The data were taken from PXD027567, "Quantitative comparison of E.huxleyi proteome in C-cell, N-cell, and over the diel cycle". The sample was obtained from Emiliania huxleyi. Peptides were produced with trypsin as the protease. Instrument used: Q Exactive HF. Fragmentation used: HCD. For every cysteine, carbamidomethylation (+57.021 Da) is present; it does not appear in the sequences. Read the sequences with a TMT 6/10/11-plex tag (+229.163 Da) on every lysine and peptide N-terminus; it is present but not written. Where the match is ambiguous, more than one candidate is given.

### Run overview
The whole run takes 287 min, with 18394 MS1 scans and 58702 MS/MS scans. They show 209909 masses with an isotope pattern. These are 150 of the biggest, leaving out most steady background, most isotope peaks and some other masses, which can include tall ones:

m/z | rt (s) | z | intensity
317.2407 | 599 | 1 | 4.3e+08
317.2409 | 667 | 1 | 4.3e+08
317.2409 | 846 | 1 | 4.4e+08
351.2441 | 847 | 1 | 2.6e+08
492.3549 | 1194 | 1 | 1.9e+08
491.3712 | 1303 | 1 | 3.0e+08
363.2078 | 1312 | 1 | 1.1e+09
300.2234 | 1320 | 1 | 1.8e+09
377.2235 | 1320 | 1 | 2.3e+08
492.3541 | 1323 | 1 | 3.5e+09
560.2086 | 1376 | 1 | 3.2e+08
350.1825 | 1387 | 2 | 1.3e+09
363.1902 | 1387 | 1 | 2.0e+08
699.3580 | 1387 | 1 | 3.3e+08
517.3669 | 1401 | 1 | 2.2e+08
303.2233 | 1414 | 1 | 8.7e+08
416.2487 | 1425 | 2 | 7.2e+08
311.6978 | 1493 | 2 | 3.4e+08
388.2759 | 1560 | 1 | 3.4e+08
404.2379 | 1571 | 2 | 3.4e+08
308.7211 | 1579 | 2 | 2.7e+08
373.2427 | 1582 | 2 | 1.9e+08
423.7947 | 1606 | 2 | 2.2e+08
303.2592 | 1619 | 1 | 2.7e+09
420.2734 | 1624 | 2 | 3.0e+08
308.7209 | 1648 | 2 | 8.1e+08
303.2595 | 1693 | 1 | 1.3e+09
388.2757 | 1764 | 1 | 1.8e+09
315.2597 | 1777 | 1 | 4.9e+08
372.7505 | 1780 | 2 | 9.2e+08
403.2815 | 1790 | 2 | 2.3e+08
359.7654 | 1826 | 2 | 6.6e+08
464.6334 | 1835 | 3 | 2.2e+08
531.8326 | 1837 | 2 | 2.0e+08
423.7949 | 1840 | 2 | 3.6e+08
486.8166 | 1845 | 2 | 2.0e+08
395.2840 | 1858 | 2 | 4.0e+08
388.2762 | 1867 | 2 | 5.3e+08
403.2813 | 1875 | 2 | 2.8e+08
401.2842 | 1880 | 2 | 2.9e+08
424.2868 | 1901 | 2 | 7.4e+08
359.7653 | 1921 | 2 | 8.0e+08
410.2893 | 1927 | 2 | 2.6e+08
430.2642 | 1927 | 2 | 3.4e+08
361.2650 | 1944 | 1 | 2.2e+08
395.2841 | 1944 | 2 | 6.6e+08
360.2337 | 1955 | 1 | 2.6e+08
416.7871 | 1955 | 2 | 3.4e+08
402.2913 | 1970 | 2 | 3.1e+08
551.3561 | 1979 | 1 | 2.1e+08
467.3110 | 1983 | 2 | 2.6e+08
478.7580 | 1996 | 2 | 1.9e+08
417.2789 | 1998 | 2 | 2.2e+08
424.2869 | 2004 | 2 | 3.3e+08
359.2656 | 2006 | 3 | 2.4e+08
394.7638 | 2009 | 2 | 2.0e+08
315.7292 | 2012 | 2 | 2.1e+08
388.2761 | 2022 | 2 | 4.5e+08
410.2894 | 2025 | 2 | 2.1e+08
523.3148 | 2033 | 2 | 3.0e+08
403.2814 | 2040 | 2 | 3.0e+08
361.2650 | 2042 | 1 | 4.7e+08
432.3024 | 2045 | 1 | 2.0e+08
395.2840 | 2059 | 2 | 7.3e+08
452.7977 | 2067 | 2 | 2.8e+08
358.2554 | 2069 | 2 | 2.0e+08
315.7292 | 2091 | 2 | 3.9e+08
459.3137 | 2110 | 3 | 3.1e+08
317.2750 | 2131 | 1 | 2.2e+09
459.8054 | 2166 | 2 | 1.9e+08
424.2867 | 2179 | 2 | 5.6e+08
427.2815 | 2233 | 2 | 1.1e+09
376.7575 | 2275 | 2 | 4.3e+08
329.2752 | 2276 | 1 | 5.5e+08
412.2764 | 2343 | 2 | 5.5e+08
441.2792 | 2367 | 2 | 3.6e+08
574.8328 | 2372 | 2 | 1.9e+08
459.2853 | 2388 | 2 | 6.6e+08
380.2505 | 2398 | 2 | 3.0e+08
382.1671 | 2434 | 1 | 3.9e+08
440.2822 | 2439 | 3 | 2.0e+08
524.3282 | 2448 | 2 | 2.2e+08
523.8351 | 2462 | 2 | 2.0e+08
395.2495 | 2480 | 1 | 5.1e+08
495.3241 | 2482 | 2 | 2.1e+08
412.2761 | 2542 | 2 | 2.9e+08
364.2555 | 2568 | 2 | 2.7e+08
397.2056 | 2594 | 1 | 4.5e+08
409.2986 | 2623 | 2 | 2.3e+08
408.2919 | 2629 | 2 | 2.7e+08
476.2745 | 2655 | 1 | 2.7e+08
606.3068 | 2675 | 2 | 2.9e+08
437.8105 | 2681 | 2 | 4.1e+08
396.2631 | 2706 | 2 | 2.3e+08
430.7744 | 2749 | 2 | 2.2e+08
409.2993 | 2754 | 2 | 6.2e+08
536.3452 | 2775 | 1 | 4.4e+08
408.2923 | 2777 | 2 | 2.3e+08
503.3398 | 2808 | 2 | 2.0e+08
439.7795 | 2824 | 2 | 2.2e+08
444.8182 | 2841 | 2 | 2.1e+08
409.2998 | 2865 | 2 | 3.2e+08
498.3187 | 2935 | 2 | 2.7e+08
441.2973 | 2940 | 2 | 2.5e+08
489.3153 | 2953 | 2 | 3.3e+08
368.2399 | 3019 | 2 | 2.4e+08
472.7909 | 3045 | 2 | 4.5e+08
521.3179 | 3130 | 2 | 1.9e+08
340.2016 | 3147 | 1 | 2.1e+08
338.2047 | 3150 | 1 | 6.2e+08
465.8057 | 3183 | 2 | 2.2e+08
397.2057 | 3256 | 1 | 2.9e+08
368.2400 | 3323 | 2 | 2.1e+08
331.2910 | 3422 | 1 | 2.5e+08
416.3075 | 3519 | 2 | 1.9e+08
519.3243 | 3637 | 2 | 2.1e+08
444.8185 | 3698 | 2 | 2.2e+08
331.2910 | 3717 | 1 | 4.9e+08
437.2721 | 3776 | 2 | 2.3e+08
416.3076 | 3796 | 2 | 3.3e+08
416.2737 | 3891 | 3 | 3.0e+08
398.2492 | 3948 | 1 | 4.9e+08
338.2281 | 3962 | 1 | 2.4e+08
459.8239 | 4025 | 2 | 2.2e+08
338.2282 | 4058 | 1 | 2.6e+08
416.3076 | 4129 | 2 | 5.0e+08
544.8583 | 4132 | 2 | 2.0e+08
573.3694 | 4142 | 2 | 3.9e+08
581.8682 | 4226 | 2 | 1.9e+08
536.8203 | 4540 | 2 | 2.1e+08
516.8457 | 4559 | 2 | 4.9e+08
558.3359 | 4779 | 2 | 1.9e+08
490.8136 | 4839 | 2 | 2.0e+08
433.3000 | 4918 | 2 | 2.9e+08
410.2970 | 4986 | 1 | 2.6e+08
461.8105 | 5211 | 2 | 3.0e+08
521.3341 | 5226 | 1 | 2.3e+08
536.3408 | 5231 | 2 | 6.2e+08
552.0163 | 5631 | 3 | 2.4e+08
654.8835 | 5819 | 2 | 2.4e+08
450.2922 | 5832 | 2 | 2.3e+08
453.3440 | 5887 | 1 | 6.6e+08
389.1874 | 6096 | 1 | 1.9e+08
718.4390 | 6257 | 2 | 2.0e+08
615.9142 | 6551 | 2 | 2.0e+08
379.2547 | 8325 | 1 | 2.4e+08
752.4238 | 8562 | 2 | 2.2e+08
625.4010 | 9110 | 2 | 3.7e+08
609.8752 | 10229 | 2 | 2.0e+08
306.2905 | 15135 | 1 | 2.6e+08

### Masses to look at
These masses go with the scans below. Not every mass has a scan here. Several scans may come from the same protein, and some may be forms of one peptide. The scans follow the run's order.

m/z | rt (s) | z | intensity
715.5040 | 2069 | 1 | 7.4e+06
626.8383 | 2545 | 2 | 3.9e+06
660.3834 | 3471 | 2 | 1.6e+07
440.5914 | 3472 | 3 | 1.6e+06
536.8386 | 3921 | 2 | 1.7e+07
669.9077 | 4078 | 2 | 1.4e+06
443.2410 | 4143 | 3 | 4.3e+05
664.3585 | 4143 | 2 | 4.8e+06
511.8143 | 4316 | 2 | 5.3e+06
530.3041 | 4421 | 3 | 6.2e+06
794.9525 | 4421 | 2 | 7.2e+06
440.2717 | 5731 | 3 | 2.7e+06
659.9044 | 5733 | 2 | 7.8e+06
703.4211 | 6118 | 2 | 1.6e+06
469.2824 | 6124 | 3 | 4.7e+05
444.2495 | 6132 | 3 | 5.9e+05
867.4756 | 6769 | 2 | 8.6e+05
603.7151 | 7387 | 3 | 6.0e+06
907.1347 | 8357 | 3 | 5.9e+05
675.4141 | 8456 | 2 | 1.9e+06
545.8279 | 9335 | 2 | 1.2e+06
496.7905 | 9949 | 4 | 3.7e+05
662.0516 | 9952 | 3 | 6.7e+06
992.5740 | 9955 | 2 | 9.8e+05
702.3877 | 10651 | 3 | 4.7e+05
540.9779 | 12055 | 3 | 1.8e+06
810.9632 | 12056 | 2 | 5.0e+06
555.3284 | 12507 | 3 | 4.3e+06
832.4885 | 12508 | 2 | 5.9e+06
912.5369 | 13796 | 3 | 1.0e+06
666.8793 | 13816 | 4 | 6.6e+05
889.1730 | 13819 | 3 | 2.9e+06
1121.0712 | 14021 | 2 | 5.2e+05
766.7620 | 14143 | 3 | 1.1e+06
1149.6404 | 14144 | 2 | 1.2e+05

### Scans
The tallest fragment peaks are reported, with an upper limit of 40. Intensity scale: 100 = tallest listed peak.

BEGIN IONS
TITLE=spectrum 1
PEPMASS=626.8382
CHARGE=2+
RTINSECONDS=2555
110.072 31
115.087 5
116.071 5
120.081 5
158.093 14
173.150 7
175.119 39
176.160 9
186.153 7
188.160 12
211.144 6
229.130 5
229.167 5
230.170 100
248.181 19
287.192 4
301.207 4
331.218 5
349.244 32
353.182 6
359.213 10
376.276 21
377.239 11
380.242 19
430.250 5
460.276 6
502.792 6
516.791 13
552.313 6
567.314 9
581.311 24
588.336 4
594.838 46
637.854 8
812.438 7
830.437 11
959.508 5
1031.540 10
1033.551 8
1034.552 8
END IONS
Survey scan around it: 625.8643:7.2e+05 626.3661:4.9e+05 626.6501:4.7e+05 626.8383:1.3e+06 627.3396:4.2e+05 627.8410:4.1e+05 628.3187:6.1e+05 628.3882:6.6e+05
Candidate: FM(ox)QGQGIAR (50%)
What each peak is: y1 (175.119), b1 (377.239), y1-NH3 (158.093), y2-NH3 (229.130), y8-CH4SO (812.438), b2-CH4SO (460.276), b3-CH4SO (588.336), b6-CH4SO (830.437), a1 (349.244), p-CH4SO^2 (594.838), imm(F) (120.081), intact tag (230.170)

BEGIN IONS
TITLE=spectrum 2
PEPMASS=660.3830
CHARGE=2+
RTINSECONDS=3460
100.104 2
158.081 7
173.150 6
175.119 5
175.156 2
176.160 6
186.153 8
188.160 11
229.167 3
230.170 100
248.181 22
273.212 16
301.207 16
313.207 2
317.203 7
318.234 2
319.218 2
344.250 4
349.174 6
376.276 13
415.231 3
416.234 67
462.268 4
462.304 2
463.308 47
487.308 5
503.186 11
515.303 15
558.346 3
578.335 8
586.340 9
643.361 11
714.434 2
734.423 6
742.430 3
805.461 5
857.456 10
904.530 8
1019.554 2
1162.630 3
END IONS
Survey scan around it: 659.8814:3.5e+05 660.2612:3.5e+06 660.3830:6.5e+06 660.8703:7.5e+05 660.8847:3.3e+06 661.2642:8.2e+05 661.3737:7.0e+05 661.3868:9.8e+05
Candidate: ADVAGVDSK (99%)
What each peak is: y1 (376.276), y2 (463.308), y3 (578.335), y5 (734.423), y6 (805.461), y7 (904.530), y8 (1019.554), b1 (301.207), b2 (416.234), b3 (515.303), b4 (586.340), b5 (643.361), b6 (742.430), b7 (857.456), a1 (273.212), a3 (487.308), a4 (558.346), a6 (714.434), intact tag (230.170)

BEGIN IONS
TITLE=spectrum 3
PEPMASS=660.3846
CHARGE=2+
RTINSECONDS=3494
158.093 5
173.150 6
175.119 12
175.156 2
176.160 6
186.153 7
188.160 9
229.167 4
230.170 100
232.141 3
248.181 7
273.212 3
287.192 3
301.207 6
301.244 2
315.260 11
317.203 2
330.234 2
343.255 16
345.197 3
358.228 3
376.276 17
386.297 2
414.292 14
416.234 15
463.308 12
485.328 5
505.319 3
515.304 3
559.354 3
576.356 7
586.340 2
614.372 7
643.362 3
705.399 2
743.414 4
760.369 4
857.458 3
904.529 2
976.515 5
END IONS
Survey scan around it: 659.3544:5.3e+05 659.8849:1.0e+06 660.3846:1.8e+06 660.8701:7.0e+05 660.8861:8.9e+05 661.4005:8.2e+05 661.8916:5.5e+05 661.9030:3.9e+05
The same precursor as scan 2. The peaks in common include that scan's b2, b3, b4, b5, b7, y1, y2 and y7.
Candidate: ADVAGVDSK (99%)
What each peak is: y1 (376.276), y2 (463.308), y7 (904.529), b1 (301.207), b2 (416.234), b3 (515.304), b4 (586.340), b5 (643.362), b7 (857.458), a1 (273.212), intact tag (230.170)

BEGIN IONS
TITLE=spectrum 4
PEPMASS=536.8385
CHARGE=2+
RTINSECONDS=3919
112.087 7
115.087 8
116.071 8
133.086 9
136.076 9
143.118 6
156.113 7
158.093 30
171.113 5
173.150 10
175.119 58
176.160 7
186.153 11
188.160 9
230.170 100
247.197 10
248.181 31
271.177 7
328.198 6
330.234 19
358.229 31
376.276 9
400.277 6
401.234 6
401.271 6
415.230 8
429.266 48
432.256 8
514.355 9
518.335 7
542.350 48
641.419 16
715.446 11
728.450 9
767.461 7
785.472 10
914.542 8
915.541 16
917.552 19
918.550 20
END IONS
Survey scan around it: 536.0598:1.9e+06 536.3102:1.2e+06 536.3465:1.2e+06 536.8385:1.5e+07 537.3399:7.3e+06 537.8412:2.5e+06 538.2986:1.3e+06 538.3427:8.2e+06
Candidate: QAIVSGLR (99%)
What each peak is: y1 (175.119), y4 (432.256), y7 (715.446), b1 (358.229), b2 (429.266), b3 (542.350), b4 (641.419), b5 (728.450), b6 (785.472), y1-NH3 (158.093), y2-NH3 (271.177), y3-NH3 (328.198), y4-NH3 (415.230), b6-H2O (767.461), a1 (330.234), a2 (401.271), a3 (514.355), int. GL-CO (143.118), int. GL (171.113), imm(R-NH3) (112.087), intact tag (230.170)

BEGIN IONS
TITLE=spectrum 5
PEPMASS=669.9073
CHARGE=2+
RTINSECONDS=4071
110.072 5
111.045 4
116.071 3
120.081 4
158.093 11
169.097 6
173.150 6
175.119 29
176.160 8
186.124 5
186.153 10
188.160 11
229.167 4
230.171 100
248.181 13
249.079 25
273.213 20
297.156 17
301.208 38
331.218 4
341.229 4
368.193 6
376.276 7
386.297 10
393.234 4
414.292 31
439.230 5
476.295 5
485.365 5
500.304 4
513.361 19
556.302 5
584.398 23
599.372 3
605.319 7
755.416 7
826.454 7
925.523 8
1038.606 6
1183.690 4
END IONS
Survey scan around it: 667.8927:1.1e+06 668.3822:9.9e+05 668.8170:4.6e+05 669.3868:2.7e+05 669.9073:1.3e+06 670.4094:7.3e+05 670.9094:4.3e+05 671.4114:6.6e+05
Candidate: ALVAPAQAAAAR (90%)
What each peak is: y1 (175.119), y8 (755.416), y9 (826.454), y10 (925.523), y11 (1038.606), b1 (301.208), b2 (414.292), b3 (513.361), b4 (584.398), y1-NH3 (158.093), a1 (273.213), a2 (386.297), a3 (485.365), int. AP (169.097), int. PAQ (297.156), int. APAQ (368.193), int. PAQAA (439.230), intact tag (230.171)

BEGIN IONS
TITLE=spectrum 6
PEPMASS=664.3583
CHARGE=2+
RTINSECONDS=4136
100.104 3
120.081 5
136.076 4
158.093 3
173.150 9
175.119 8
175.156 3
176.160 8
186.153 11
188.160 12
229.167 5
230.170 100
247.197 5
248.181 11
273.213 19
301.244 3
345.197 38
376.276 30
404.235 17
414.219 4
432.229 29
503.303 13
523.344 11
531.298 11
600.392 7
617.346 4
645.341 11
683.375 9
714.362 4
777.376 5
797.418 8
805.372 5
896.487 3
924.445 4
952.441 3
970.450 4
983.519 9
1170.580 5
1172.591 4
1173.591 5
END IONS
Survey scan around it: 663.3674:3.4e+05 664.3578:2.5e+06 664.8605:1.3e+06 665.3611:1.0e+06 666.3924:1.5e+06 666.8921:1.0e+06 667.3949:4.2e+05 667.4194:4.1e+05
Candidate: DSVNCFK (99%)
What each peak is: y1 (376.276), y2 (523.344), y3 (683.375), y4 (797.418), y5 (896.487), y6 (983.519), b1 (345.197), b2 (432.229), b3 (531.298), b4 (645.341), b5 (805.372), b6 (952.441), b2-H2O (414.219), a2 (404.235), a3 (503.303), a4 (617.346), a5 (777.376), a6 (924.445), imm(F) (120.081), intact tag (230.170)

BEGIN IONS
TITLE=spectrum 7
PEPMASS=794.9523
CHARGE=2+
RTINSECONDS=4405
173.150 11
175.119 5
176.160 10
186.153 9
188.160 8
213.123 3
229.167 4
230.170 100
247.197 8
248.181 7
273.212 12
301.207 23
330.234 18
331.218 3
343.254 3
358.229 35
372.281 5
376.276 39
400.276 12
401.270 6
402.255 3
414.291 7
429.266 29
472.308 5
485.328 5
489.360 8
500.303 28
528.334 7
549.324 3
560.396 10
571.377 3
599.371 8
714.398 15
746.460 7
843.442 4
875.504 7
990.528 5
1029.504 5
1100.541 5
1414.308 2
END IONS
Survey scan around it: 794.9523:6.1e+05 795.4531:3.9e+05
Candidate: QAAVDEGEAIK (99%)
What each peak is: y1 (376.276), y2 (489.360), y3 (560.396), y5 (746.460), y6 (875.504), y7 (990.528), b1 (358.229), b2 (429.266), b3 (500.303), b4 (599.371), b5 (714.398), b6 (843.442), b8 (1029.504), b9 (1100.541), a1 (330.234), a2 (401.270), a3 (472.308), a4 (571.377), intact tag (230.170)

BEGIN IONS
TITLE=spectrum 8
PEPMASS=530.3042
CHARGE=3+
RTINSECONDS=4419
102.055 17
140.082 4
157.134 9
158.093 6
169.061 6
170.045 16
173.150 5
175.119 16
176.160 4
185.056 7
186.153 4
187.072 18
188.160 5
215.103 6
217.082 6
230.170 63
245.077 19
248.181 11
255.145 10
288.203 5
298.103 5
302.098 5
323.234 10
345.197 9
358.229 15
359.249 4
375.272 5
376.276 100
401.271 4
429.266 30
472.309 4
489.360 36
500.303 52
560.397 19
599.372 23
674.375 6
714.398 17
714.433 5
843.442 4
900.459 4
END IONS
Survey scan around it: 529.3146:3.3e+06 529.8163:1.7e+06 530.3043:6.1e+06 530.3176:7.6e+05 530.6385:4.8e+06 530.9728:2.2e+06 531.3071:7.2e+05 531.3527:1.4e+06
The same neutral mass as scan 7, at another charge and at about the same time. The peaks in common include scan 7's b2, b3, b4, b5, b6, y1, y2 and y3.
Candidate: QAAVDEGEAIK (99%)
What each peak is: y1 (376.276), y2 (489.360), y3 (560.397), b1 (358.229), b2 (429.266), b3 (500.303), b4 (599.372), b5 (714.398), b6 (843.442), b7 (900.459), y1-NH3 (359.249), a2 (401.271), a3 (472.309), int. EG-H2O (169.061), int. EG (187.072), int. VD (215.103), int. DE-CO (217.082), int. DE (245.077), int. DEG (302.098), imm(E) (102.055), intact tag (230.170)

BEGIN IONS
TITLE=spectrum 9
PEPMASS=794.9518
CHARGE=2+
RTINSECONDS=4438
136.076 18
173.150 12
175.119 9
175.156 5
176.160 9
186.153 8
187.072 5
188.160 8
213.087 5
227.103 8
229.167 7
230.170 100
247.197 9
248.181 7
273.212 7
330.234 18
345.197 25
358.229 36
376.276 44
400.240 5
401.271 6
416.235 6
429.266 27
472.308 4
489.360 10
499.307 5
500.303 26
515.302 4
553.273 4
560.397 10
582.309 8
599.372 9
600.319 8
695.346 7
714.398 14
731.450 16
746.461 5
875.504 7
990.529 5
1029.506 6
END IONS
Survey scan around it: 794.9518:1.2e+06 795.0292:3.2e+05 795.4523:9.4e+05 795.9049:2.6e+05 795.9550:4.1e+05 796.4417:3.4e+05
The same precursor as scan 7. Recurring here: that scan's b5, b8, y1, y2, y3, y5, y6 and y7.
Candidate: QAAVDEGEAIK (99%)
What each peak is: y1 (376.276), y2 (489.360), y3 (560.397), y5 (746.461), y6 (875.504), y7 (990.529), b1 (358.229), b2 (429.266), b3 (500.303), b4 (599.372), b5 (714.398), b8 (1029.506), a1 (330.234), a2 (401.271), a3 (472.308), int. EG (187.072), intact tag (230.170)

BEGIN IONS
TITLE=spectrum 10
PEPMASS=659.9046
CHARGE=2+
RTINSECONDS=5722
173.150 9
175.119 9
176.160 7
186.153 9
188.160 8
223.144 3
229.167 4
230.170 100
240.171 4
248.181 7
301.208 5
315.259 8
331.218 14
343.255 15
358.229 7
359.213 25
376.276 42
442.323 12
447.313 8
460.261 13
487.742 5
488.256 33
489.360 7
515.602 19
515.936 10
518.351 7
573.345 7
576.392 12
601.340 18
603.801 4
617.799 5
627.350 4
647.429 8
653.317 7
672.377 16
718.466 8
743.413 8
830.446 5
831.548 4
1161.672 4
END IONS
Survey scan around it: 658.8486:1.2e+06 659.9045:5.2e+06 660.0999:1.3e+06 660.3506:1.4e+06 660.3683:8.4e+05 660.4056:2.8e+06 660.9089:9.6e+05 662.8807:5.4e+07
Candidate: EEIAASIK (99%)
What each peak is: y1 (376.276), y2 (489.360), y3 (576.392), y4 (647.429), y5 (718.466), y6 (831.548), b1 (359.213), b2 (488.256), b3 (601.340), b4 (672.377), b5 (743.413), b6 (830.446), a1 (331.218), a2 (460.261), a3 (573.345), intact tag (230.170)

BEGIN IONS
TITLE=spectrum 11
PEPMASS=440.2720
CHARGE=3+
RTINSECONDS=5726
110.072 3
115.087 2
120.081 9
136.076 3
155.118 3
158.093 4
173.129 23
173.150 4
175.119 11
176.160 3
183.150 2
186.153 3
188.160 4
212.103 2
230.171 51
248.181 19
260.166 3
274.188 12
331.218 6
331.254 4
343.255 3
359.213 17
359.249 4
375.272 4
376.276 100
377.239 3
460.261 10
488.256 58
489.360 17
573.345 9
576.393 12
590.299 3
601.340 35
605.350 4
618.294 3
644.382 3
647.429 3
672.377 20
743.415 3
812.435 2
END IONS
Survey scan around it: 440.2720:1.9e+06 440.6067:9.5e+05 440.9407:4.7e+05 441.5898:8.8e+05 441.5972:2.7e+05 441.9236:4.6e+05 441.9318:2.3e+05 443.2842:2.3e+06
The same neutral mass as scan 10, in a different charge state and at about the same time. Shared peaks include scan 10's b2, b3, b4, b5, y1, y2, y3 and y4.
Candidate: EEIAASIK (99%)
What each peak is: y1 (376.276), y2 (489.360), y3 (576.393), y4 (647.429), b1 (359.213), b2 (488.256), b3 (601.340), b4 (672.377), b5 (743.415), y1-NH3 (359.249), b6-H2O (812.435), a1 (331.218), a2 (460.261), a3 (573.345), a4 (644.382), intact tag (230.171)

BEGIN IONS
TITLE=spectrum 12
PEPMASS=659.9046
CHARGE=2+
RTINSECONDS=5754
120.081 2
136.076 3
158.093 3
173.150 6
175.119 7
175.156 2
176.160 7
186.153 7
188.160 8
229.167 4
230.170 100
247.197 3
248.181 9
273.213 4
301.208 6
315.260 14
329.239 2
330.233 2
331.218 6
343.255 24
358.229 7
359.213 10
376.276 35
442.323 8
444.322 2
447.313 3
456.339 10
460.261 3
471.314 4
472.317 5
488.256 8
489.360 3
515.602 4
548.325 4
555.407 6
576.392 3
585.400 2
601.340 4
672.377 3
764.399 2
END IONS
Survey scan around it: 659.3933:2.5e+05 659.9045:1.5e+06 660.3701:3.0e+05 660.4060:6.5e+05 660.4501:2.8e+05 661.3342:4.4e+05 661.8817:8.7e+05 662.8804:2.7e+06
The same precursor as scan 10. The peaks in common include scan 10's b1, b2, b3, b4, y1, y2 and y3.
Candidate: EEIAASIK (99%)
What each peak is: y1 (376.276), y2 (489.360), y3 (576.392), b1 (359.213), b2 (488.256), b3 (601.340), b4 (672.377), a1 (331.218), a2 (460.261), intact tag (230.170)

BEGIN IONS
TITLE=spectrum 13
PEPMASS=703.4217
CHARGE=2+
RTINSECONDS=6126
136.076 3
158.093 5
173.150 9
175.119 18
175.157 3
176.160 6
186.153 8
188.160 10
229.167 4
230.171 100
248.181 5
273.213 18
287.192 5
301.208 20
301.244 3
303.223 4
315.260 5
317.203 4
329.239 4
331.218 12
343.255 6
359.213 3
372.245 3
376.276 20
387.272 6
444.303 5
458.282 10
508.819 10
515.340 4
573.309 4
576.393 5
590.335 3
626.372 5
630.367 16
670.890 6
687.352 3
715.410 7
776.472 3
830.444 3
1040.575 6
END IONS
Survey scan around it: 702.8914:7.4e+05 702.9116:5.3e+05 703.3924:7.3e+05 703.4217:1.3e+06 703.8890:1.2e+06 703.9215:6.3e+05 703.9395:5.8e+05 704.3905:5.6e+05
Candidate: TIADAESIK (99%)
What each peak is: y1 (376.276), y3 (576.393), y5 (776.472), b1 (331.218), b2 (444.303), b3 (515.340), b4 (630.367), b6 (830.444), a1 (303.223), intact tag (230.171)

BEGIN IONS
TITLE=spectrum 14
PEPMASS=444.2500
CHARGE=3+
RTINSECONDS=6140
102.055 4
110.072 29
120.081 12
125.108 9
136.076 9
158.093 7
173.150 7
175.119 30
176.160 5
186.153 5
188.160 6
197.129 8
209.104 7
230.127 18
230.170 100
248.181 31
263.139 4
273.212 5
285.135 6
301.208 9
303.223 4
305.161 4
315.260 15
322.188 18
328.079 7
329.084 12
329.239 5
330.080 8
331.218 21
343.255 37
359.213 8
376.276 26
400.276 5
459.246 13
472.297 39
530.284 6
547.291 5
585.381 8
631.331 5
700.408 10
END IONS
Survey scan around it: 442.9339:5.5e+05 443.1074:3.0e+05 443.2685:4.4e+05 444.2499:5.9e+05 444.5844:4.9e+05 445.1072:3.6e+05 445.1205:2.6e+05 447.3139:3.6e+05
Candidate: LEIDTAHFR (99%)
What each peak is: y1 (175.119), y2 (322.188), y3 (459.246), y3^2 (230.127), y4 (530.284), y5 (631.331), b1 (343.255), b2 (472.297), b3 (585.381), b4 (700.408), y1-NH3 (158.093), y2-NH3 (305.161), a1 (315.260), int. AH (209.104), int. HF (285.135), imm(E) (102.055), imm(H) (110.072), imm(F) (120.081), intact tag (230.170)

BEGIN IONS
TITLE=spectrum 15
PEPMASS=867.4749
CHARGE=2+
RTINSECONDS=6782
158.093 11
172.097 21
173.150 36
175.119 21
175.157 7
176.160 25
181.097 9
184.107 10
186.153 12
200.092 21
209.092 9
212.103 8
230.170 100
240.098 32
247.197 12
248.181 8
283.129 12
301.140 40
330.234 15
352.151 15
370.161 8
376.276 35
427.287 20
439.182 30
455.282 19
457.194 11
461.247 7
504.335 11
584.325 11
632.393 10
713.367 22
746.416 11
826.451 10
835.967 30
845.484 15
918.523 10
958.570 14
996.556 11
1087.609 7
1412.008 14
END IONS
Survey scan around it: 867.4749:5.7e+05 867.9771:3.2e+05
Candidate: no reliable match

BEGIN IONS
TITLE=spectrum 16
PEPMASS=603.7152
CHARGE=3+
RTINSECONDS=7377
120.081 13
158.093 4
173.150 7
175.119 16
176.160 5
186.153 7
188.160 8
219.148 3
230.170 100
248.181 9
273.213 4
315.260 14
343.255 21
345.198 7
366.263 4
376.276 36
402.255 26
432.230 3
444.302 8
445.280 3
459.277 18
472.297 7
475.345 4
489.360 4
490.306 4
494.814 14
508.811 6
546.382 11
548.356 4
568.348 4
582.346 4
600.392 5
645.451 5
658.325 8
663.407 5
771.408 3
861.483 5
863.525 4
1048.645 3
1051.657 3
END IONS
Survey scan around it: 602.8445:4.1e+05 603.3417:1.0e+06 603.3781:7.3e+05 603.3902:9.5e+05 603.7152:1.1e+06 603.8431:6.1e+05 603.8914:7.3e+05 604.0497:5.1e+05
Candidate: TKDNVFVGIK with an M+1 precursor (99%)
What each peak is: y1 (376.276), y2 (489.360), y3 (546.382), y4 (645.451), b3^2 (402.255), b4^2 (459.277), b5^2 (508.811), b6^2 (582.346), imm(F) (120.081), intact tag (230.170)

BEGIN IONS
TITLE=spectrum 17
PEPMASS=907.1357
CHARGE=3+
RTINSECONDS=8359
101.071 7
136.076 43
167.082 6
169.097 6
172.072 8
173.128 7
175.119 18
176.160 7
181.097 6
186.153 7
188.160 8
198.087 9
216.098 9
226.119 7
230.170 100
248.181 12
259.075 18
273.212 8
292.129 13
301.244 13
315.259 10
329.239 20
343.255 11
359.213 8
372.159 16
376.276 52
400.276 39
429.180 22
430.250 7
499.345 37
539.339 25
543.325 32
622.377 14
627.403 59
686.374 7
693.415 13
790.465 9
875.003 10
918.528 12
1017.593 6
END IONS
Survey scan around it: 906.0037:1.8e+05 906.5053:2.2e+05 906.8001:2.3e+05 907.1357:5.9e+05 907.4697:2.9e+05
Candidate: VAVQYQVNGDSQSIQDAM(ox)YK with an M+1 precursor (98%)
What each peak is: y1 (376.276), y2 (539.339), y3 (686.374), b1 (329.239), b2 (400.276), b3 (499.345), b4 (627.403), b5 (790.465), b6 (918.528), b7 (1017.593), y3-CH4SO (622.377), y4-CH4SO (693.415), a1 (301.244), int. NG (172.072), int. SQ-H2O (198.087), int. SQ (216.098), int. QY (292.129), imm(Q) (101.071), imm(Y) (136.076), intact tag (230.170)

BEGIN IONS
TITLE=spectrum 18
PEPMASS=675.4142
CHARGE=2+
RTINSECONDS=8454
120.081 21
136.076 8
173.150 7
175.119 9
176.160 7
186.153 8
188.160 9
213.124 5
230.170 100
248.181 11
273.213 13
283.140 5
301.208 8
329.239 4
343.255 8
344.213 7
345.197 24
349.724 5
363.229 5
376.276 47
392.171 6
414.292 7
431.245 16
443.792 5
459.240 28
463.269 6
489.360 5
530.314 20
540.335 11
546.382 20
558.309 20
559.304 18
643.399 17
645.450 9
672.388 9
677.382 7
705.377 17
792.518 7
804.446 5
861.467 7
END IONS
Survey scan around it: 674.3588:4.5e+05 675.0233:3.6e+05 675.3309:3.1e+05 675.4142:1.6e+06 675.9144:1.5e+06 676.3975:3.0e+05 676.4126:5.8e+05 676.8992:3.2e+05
Candidate: DNVFVGIK (99%)
What each peak is: y1 (376.276), y2 (489.360), y3 (546.382), y4 (645.450), y5 (792.518), b1 (345.197), b2 (459.240), b3 (558.309), b4 (705.377), b5 (804.446), b6 (861.467), a2 (431.245), a3 (530.314), a4 (677.382), imm(F) (120.081), intact tag (230.170)

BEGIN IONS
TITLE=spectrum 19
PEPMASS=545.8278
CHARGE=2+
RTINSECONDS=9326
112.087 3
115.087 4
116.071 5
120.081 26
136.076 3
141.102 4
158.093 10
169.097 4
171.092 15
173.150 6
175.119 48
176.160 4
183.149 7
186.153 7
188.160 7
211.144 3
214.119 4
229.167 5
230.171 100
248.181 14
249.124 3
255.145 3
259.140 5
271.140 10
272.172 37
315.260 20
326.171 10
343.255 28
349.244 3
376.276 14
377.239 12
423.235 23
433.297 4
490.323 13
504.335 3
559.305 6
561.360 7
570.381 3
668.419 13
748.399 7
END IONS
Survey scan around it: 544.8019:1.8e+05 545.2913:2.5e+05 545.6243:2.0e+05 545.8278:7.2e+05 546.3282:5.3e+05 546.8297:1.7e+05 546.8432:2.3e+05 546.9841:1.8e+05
Candidate: LPLDFTR (90%)
What each peak is: y1 (175.119), y3 (423.235), y6 (748.399), b1 (343.255), b4 (668.419), y1-NH3 (158.093), y2-NH3 (259.140), a1 (315.260), int. PLD (326.171), imm(R-NH3) (112.087), imm(F) (120.081), intact tag (230.171)

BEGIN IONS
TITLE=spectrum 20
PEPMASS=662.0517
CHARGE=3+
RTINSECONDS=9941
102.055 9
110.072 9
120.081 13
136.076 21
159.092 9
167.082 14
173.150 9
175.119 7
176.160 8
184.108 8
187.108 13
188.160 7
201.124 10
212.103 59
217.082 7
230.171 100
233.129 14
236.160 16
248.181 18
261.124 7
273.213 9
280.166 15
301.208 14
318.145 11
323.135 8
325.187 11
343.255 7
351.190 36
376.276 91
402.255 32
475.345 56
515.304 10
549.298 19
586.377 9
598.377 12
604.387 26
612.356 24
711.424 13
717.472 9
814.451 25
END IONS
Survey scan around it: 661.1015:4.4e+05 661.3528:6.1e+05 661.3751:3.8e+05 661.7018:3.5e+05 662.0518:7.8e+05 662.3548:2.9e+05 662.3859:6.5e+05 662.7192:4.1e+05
Candidate: ATPVTDIEPNLEVK (99%)
What each peak is: y1 (376.276), y2 (475.345), y3 (604.387), y4 (717.472), b1 (301.208), b2 (402.255), b4 (598.377), b6 (814.451), y3-H2O (586.377), a1 (273.213), int. PNL (325.187), imm(E) (102.055), intact tag (230.171)

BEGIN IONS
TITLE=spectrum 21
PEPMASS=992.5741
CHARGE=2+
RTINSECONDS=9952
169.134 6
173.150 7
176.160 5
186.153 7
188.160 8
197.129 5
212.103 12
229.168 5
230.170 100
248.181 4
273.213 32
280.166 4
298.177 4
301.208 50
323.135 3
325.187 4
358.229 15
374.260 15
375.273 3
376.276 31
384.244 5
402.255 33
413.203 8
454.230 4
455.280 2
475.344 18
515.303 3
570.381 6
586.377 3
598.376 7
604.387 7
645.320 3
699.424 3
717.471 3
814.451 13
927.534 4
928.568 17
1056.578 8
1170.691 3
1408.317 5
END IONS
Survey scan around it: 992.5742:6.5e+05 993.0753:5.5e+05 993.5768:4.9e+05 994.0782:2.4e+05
The same neutral mass as scan 20, in a different charge state and at about the same time. Recurring here: scan 20's b1, b2, b4, b6, y1, y2, y3 and y4.
Candidate: ATPVTDIEPNLEVK (99%)
What each peak is: y1 (376.276), y2 (475.344), y3 (604.387), y4 (717.471), y6 (928.568), y8 (1170.691), b1 (301.208), b2 (402.255), b4 (598.376), b5 (699.424), b6 (814.451), b7 (927.534), b8 (1056.578), y3-H2O (586.377), b2-H2O (384.244), a1 (273.213), a2 (374.260), a4 (570.381), int. PV-CO (169.134), int. PV (197.129), int. PN (212.103), int. TPV-H2O (280.166), int. TPV (298.177), int. PNL (325.187), int. PVTD (413.203), int. IEPN (454.230), intact tag (230.170)

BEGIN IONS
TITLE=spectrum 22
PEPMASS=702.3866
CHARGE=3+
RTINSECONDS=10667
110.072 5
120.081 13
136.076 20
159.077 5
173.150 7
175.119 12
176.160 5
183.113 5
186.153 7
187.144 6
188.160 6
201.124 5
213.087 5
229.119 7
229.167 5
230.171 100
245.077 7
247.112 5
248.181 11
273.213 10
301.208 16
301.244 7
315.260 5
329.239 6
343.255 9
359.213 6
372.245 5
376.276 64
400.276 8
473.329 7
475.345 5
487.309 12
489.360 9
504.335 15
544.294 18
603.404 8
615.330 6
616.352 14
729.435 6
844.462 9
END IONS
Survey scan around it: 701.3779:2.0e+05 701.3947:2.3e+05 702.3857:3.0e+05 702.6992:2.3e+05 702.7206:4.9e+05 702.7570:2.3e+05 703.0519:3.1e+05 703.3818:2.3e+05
Candidate: AVSELDETLDAEVQK (99%)
What each peak is: y1 (376.276), y2 (504.335), y3 (603.404), b1 (301.208), b2 (400.276), b3 (487.309), b4 (616.352), b5 (729.435), b6 (844.462), a1 (273.213), intact tag (230.171)

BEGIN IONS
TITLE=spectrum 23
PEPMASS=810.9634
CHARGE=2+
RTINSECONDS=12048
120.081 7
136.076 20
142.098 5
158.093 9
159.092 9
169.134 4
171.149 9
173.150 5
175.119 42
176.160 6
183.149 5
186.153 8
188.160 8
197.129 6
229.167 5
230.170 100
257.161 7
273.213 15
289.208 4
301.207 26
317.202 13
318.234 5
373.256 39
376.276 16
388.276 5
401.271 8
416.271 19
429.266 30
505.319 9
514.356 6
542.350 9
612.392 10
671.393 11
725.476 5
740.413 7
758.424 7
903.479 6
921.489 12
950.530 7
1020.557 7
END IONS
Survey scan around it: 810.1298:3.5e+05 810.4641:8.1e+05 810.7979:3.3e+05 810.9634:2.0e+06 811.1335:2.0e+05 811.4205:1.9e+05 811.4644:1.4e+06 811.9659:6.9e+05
Candidate: AQIESYVLDVVR (99%)
What each peak is: y1 (175.119), y3 (373.256), y8 (950.530), b1 (301.207), b2 (429.266), b3 (542.350), b4 (671.393), b5 (758.424), b6 (921.489), b7 (1020.557), y1-NH3 (158.093), y2-NH3 (257.161), b5-H2O (740.413), b6-H2O (903.479), a1 (273.213), a2 (401.271), a3 (514.356), imm(Y) (136.076), intact tag (230.170)

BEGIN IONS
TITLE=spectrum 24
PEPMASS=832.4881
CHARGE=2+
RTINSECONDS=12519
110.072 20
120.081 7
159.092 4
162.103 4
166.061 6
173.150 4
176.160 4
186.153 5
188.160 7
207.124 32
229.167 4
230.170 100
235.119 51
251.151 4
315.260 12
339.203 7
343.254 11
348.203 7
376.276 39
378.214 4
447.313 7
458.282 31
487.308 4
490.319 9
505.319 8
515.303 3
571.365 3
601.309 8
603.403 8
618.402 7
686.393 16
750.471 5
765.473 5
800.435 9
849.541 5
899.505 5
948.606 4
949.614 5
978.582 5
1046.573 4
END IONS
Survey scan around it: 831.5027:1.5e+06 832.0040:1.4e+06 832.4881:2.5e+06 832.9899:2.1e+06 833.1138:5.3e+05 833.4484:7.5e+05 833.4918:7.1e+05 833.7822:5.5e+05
Candidate: IDLDNVFLEK (99%)
What each peak is: y1 (376.276), y2 (505.319), y3 (618.402), y4 (765.473), y6 (978.582), b1 (343.254), b2 (458.282), b3 (571.365), b4 (686.393), b5 (800.435), b6 (899.505), b7 (1046.573), y2-H2O (487.308), a1 (315.260), imm(F) (120.081), intact tag (230.170)

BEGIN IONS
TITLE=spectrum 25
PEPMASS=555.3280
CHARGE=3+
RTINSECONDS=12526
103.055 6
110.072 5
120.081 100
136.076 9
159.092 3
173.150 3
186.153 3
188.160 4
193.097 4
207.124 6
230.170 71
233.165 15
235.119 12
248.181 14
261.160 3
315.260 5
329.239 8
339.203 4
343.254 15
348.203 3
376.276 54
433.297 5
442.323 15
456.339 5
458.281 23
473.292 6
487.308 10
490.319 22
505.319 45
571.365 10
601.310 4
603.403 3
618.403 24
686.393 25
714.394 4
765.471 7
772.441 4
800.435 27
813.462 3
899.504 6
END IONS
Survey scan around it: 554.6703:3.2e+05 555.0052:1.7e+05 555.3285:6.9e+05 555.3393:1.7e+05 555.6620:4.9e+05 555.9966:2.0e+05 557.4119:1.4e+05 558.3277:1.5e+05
Same neutral mass as scan 24, in a different charge state and at about the same time. Shared peaks include that scan's b3, b4, b5, b6, y1, y2, y3 and y4.
Candidate: IDLDNVFLEK (99%)
What each peak is: y1 (376.276), y2 (505.319), y3 (618.403), y4 (765.471), b1 (343.254), b2 (458.281), b3 (571.365), b4 (686.393), b5 (800.435), b6 (899.504), y2-H2O (487.308), a1 (315.260), a5 (772.441), int. FL-CO (233.165), int. FL (261.160), imm(F) (120.081), intact tag (230.170)

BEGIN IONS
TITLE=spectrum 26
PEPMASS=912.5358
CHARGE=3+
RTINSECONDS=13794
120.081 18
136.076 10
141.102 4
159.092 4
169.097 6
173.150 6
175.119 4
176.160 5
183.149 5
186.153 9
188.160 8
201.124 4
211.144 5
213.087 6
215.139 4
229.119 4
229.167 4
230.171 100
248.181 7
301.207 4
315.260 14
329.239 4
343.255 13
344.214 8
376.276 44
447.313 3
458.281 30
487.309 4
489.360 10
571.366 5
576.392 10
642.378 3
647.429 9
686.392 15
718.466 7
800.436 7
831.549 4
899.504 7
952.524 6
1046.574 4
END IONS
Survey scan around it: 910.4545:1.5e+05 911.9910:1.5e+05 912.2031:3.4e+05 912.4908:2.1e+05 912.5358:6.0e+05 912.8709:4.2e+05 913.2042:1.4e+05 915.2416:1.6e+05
Candidate: IDLDNVFLEKEEIAASIK with an M+1 precursor (99%)
What each peak is: y1 (376.276), y2 (489.360), y3 (576.392), y4 (647.429), y5 (718.466), y6 (831.549), b1 (343.255), b2 (458.281), b3 (571.366), b4 (686.392), b5 (800.436), b6 (899.504), b7 (1046.574), b12^2 (952.524), a1 (315.260), int. SI (201.124), int. DL (229.119), int. EK (487.309), imm(F) (120.081), intact tag (230.171)

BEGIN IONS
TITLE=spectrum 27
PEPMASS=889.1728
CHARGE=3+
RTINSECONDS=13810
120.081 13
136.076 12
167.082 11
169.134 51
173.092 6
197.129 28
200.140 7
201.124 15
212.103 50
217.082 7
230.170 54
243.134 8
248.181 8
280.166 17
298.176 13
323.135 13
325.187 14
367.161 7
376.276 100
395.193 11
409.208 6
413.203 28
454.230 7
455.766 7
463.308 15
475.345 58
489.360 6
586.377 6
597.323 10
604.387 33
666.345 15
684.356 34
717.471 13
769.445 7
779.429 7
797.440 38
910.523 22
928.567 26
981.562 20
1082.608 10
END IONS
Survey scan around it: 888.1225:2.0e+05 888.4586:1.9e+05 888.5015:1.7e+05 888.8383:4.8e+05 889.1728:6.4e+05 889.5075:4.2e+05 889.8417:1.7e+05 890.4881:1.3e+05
Candidate: FGYSILATPVTDIEPNLEVK with an M+1 precursor (99%)
What each peak is: y1 (376.276), y2 (475.345), y3 (604.387), y4 (717.471), y6 (928.567), b3 (597.323), b4 (684.356), b5 (797.440), b6 (910.523), b7 (981.562), b8 (1082.608), y3-H2O (586.377), b4-H2O (666.345), b5-H2O (779.429), a5 (769.445), int. PV-CO (169.134), int. AT (173.092), int. PV (197.129), int. SI (201.124), int. PN (212.103), int. TD (217.082), int. IE (243.134), int. TPV-H2O (280.166), int. TPV (298.176), int. PNL (325.187), int. PVTD (413.203), int. IEPN (454.230), imm(F) (120.081), imm(Y) (136.076), intact tag (230.170)

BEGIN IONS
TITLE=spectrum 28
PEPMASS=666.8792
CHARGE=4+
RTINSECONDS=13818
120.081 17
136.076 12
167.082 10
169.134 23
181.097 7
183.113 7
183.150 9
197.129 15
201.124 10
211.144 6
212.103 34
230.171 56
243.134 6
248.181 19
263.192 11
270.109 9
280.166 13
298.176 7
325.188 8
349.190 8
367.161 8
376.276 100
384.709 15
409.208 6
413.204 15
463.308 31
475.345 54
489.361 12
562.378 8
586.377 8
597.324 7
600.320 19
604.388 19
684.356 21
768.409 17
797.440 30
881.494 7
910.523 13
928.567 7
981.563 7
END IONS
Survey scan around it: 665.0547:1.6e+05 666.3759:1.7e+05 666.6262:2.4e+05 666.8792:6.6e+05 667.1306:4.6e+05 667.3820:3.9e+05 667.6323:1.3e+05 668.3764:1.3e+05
Compared with scan 21, the neutral mass is about 680.35 Da heavier. Shared peaks include scan 21's y1, y2, y3 and y6. Shifted by that mass: scan 21's b1 to 981.563 (b7 here).
Candidate: FGYSILATPVTDIEPNLEVK (90%)
What each peak is: y1 (376.276), y2 (475.345), y3 (604.388), y6 (928.567), b3 (597.324), b4 (684.356), b5 (797.440), b6 (910.523), b7 (981.563), y3-H2O (586.377), int. PV-CO (169.134), int. SI-H2O (183.113), int. PV (197.129), int. SI (201.124), int. PN (212.103), int. IE (243.134), int. TPV-H2O (280.166), int. TPV (298.176), int. PNL (325.188), int. PVTD (413.204), imm(F) (120.081), imm(Y) (136.076), intact tag (230.171)

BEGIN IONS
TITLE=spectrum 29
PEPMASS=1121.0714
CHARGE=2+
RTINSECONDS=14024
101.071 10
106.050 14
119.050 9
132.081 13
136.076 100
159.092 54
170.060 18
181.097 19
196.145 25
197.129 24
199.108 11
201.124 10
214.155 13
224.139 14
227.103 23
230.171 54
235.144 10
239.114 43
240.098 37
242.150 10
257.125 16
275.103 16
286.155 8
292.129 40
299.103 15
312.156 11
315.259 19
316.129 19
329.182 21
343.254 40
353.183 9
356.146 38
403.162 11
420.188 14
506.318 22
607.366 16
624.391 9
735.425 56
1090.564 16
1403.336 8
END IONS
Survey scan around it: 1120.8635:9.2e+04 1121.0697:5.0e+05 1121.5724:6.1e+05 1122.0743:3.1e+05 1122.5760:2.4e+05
Candidate: not identified

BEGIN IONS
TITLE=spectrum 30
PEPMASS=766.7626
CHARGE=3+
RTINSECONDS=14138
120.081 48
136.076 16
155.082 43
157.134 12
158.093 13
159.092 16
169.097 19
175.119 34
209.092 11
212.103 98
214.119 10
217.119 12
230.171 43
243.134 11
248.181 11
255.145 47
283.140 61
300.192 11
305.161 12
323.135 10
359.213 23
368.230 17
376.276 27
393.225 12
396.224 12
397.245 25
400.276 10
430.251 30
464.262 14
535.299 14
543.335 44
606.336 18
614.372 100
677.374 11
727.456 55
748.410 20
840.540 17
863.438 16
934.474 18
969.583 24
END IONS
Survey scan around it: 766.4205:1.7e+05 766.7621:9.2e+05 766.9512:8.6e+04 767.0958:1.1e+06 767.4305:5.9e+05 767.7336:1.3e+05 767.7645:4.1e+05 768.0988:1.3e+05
Candidate: EALALLEPGGALADAAAAAAFR (99%)
What each peak is: y1 (175.119), y3 (393.225), y4 (464.262), y5 (535.299), y6 (606.336), y7 (677.374), y8 (748.410), y9 (863.438), y10 (934.474), b1 (359.213), b2 (430.251), b3 (543.335), b4 (614.372), b5 (727.456), b6 (840.540), b7 (969.583), y1-NH3 (158.093), y2-NH3 (305.161), int. PG (155.082), int. PGG (212.103), int. AAA (214.119), int. LE (243.134), int. PGGA (283.140), int. PGGAL (396.224), imm(F) (120.081), intact tag (230.171)

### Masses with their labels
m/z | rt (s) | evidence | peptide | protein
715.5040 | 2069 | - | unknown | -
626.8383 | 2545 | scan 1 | FM(ox)QGQGIAR (uncertain) | SPFH domain-containing protein (R1DHQ1), if the peptide is right
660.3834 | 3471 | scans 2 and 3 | ADVAGVDSK | SPFH domain-containing protein (R1DHQ1)
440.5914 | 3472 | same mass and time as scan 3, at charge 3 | ADVAGVDSK | SPFH domain-containing protein (R1DHQ1)
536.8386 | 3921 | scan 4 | QAIVSGLR | SPFH domain-containing protein (R1DHQ1)
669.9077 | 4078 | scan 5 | ALVAPAQAAAAR | Uncharacterized protein (A0A7S3TPJ5)
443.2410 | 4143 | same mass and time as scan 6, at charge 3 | DSVNCFK | SPFH domain-containing protein (R1DHQ1)
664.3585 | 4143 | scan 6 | DSVNCFK | SPFH domain-containing protein (R1DHQ1)
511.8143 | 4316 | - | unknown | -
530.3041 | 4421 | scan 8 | QAAVDEGEAIK | SPFH domain-containing protein (R1DHQ1)
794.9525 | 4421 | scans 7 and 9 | QAAVDEGEAIK | SPFH domain-containing protein (R1DHQ1)
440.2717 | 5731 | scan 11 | EEIAASIK | SPFH domain-containing protein (R1DHQ1)
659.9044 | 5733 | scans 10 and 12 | EEIAASIK | SPFH domain-containing protein (R1DHQ1)
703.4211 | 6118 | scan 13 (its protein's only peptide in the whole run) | TIADAESIK | Pentapeptide repeat protein (A0A6U8M0S3) (rests on one peptide)
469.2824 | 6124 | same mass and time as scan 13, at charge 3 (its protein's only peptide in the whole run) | TIADAESIK | Pentapeptide repeat protein (A0A6U8M0S3) (rests on one peptide)
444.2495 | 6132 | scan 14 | LEIDTAHFR | Allantoicase domain-containing protein (A0A7S3S666)
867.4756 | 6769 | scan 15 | unknown | -
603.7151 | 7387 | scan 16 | TKDNVFVGIK with an M+1 precursor | SPFH domain-containing protein (R1DHQ1)
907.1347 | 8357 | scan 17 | VAVQYQVNGDSQSIQDAM(ox)YK with an M+1 precursor | SPFH domain-containing protein (R1DHQ1)
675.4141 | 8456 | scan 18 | DNVFVGIK | SPFH domain-containing protein (R1DHQ1)
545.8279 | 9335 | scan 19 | LPLDFTR | Uncharacterized protein (A0A7S3TPJ5)
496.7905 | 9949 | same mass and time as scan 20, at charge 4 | ATPVTDIEPNLEVK | SPFH domain-containing protein (R1DHQ1)
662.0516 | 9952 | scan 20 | ATPVTDIEPNLEVK | SPFH domain-containing protein (R1DHQ1)
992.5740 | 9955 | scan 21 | ATPVTDIEPNLEVK | SPFH domain-containing protein (R1DHQ1)
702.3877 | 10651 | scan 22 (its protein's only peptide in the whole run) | AVSELDETLDAEVQK | Cyclic nucleotide-binding domain-containing protein (R1E8Q8) (rests on one peptide)
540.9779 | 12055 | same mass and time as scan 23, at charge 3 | AQIESYVLDVVR | SPFH domain-containing protein (R1DHQ1)
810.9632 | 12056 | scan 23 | AQIESYVLDVVR | SPFH domain-containing protein (R1DHQ1)
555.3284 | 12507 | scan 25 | IDLDNVFLEK | SPFH domain-containing protein (R1DHQ1)
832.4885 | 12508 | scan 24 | IDLDNVFLEK | SPFH domain-containing protein (R1DHQ1)
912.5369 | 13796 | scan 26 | IDLDNVFLEKEEIAASIK with an M+1 precursor | SPFH domain-containing protein (R1DHQ1)
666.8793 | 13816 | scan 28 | FGYSILATPVTDIEPNLEVK | SPFH domain-containing protein (R1DHQ1)
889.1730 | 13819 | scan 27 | FGYSILATPVTDIEPNLEVK with an M+1 precursor | SPFH domain-containing protein (R1DHQ1)
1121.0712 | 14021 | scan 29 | unknown | -
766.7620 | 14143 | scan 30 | EALALLEPGGALADAAAAAAFR | Uncharacterized protein (A0A7S3TPJ5)
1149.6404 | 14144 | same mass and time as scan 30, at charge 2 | EALALLEPGGALADAAAAAAFR | Uncharacterized protein (A0A7S3TPJ5)

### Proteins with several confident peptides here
- Scans 2, 3, 4, 6, 7, 8, 9, 10, 11, 12, 16, 17, 18, 20, 21, 23, 24, 25, 26, 27 and 28: 13 peptides of SPFH domain-containing protein (EMIHUDRAFT_363433, R1DHQ1). These scans cover residues 61-90, 96-107, 113-130, 140-159, 173-183 and 220-243 of its 306 residues. Scan 1 may belong here too.
- Scans 5, 19 and 30: 3 peptides of Uncharacterized protein (EHUX00137_LOCUS42073, A0A7S3TPJ5). These scans cover residues 343-349, 826-837 and 855-876 of its 904 residues.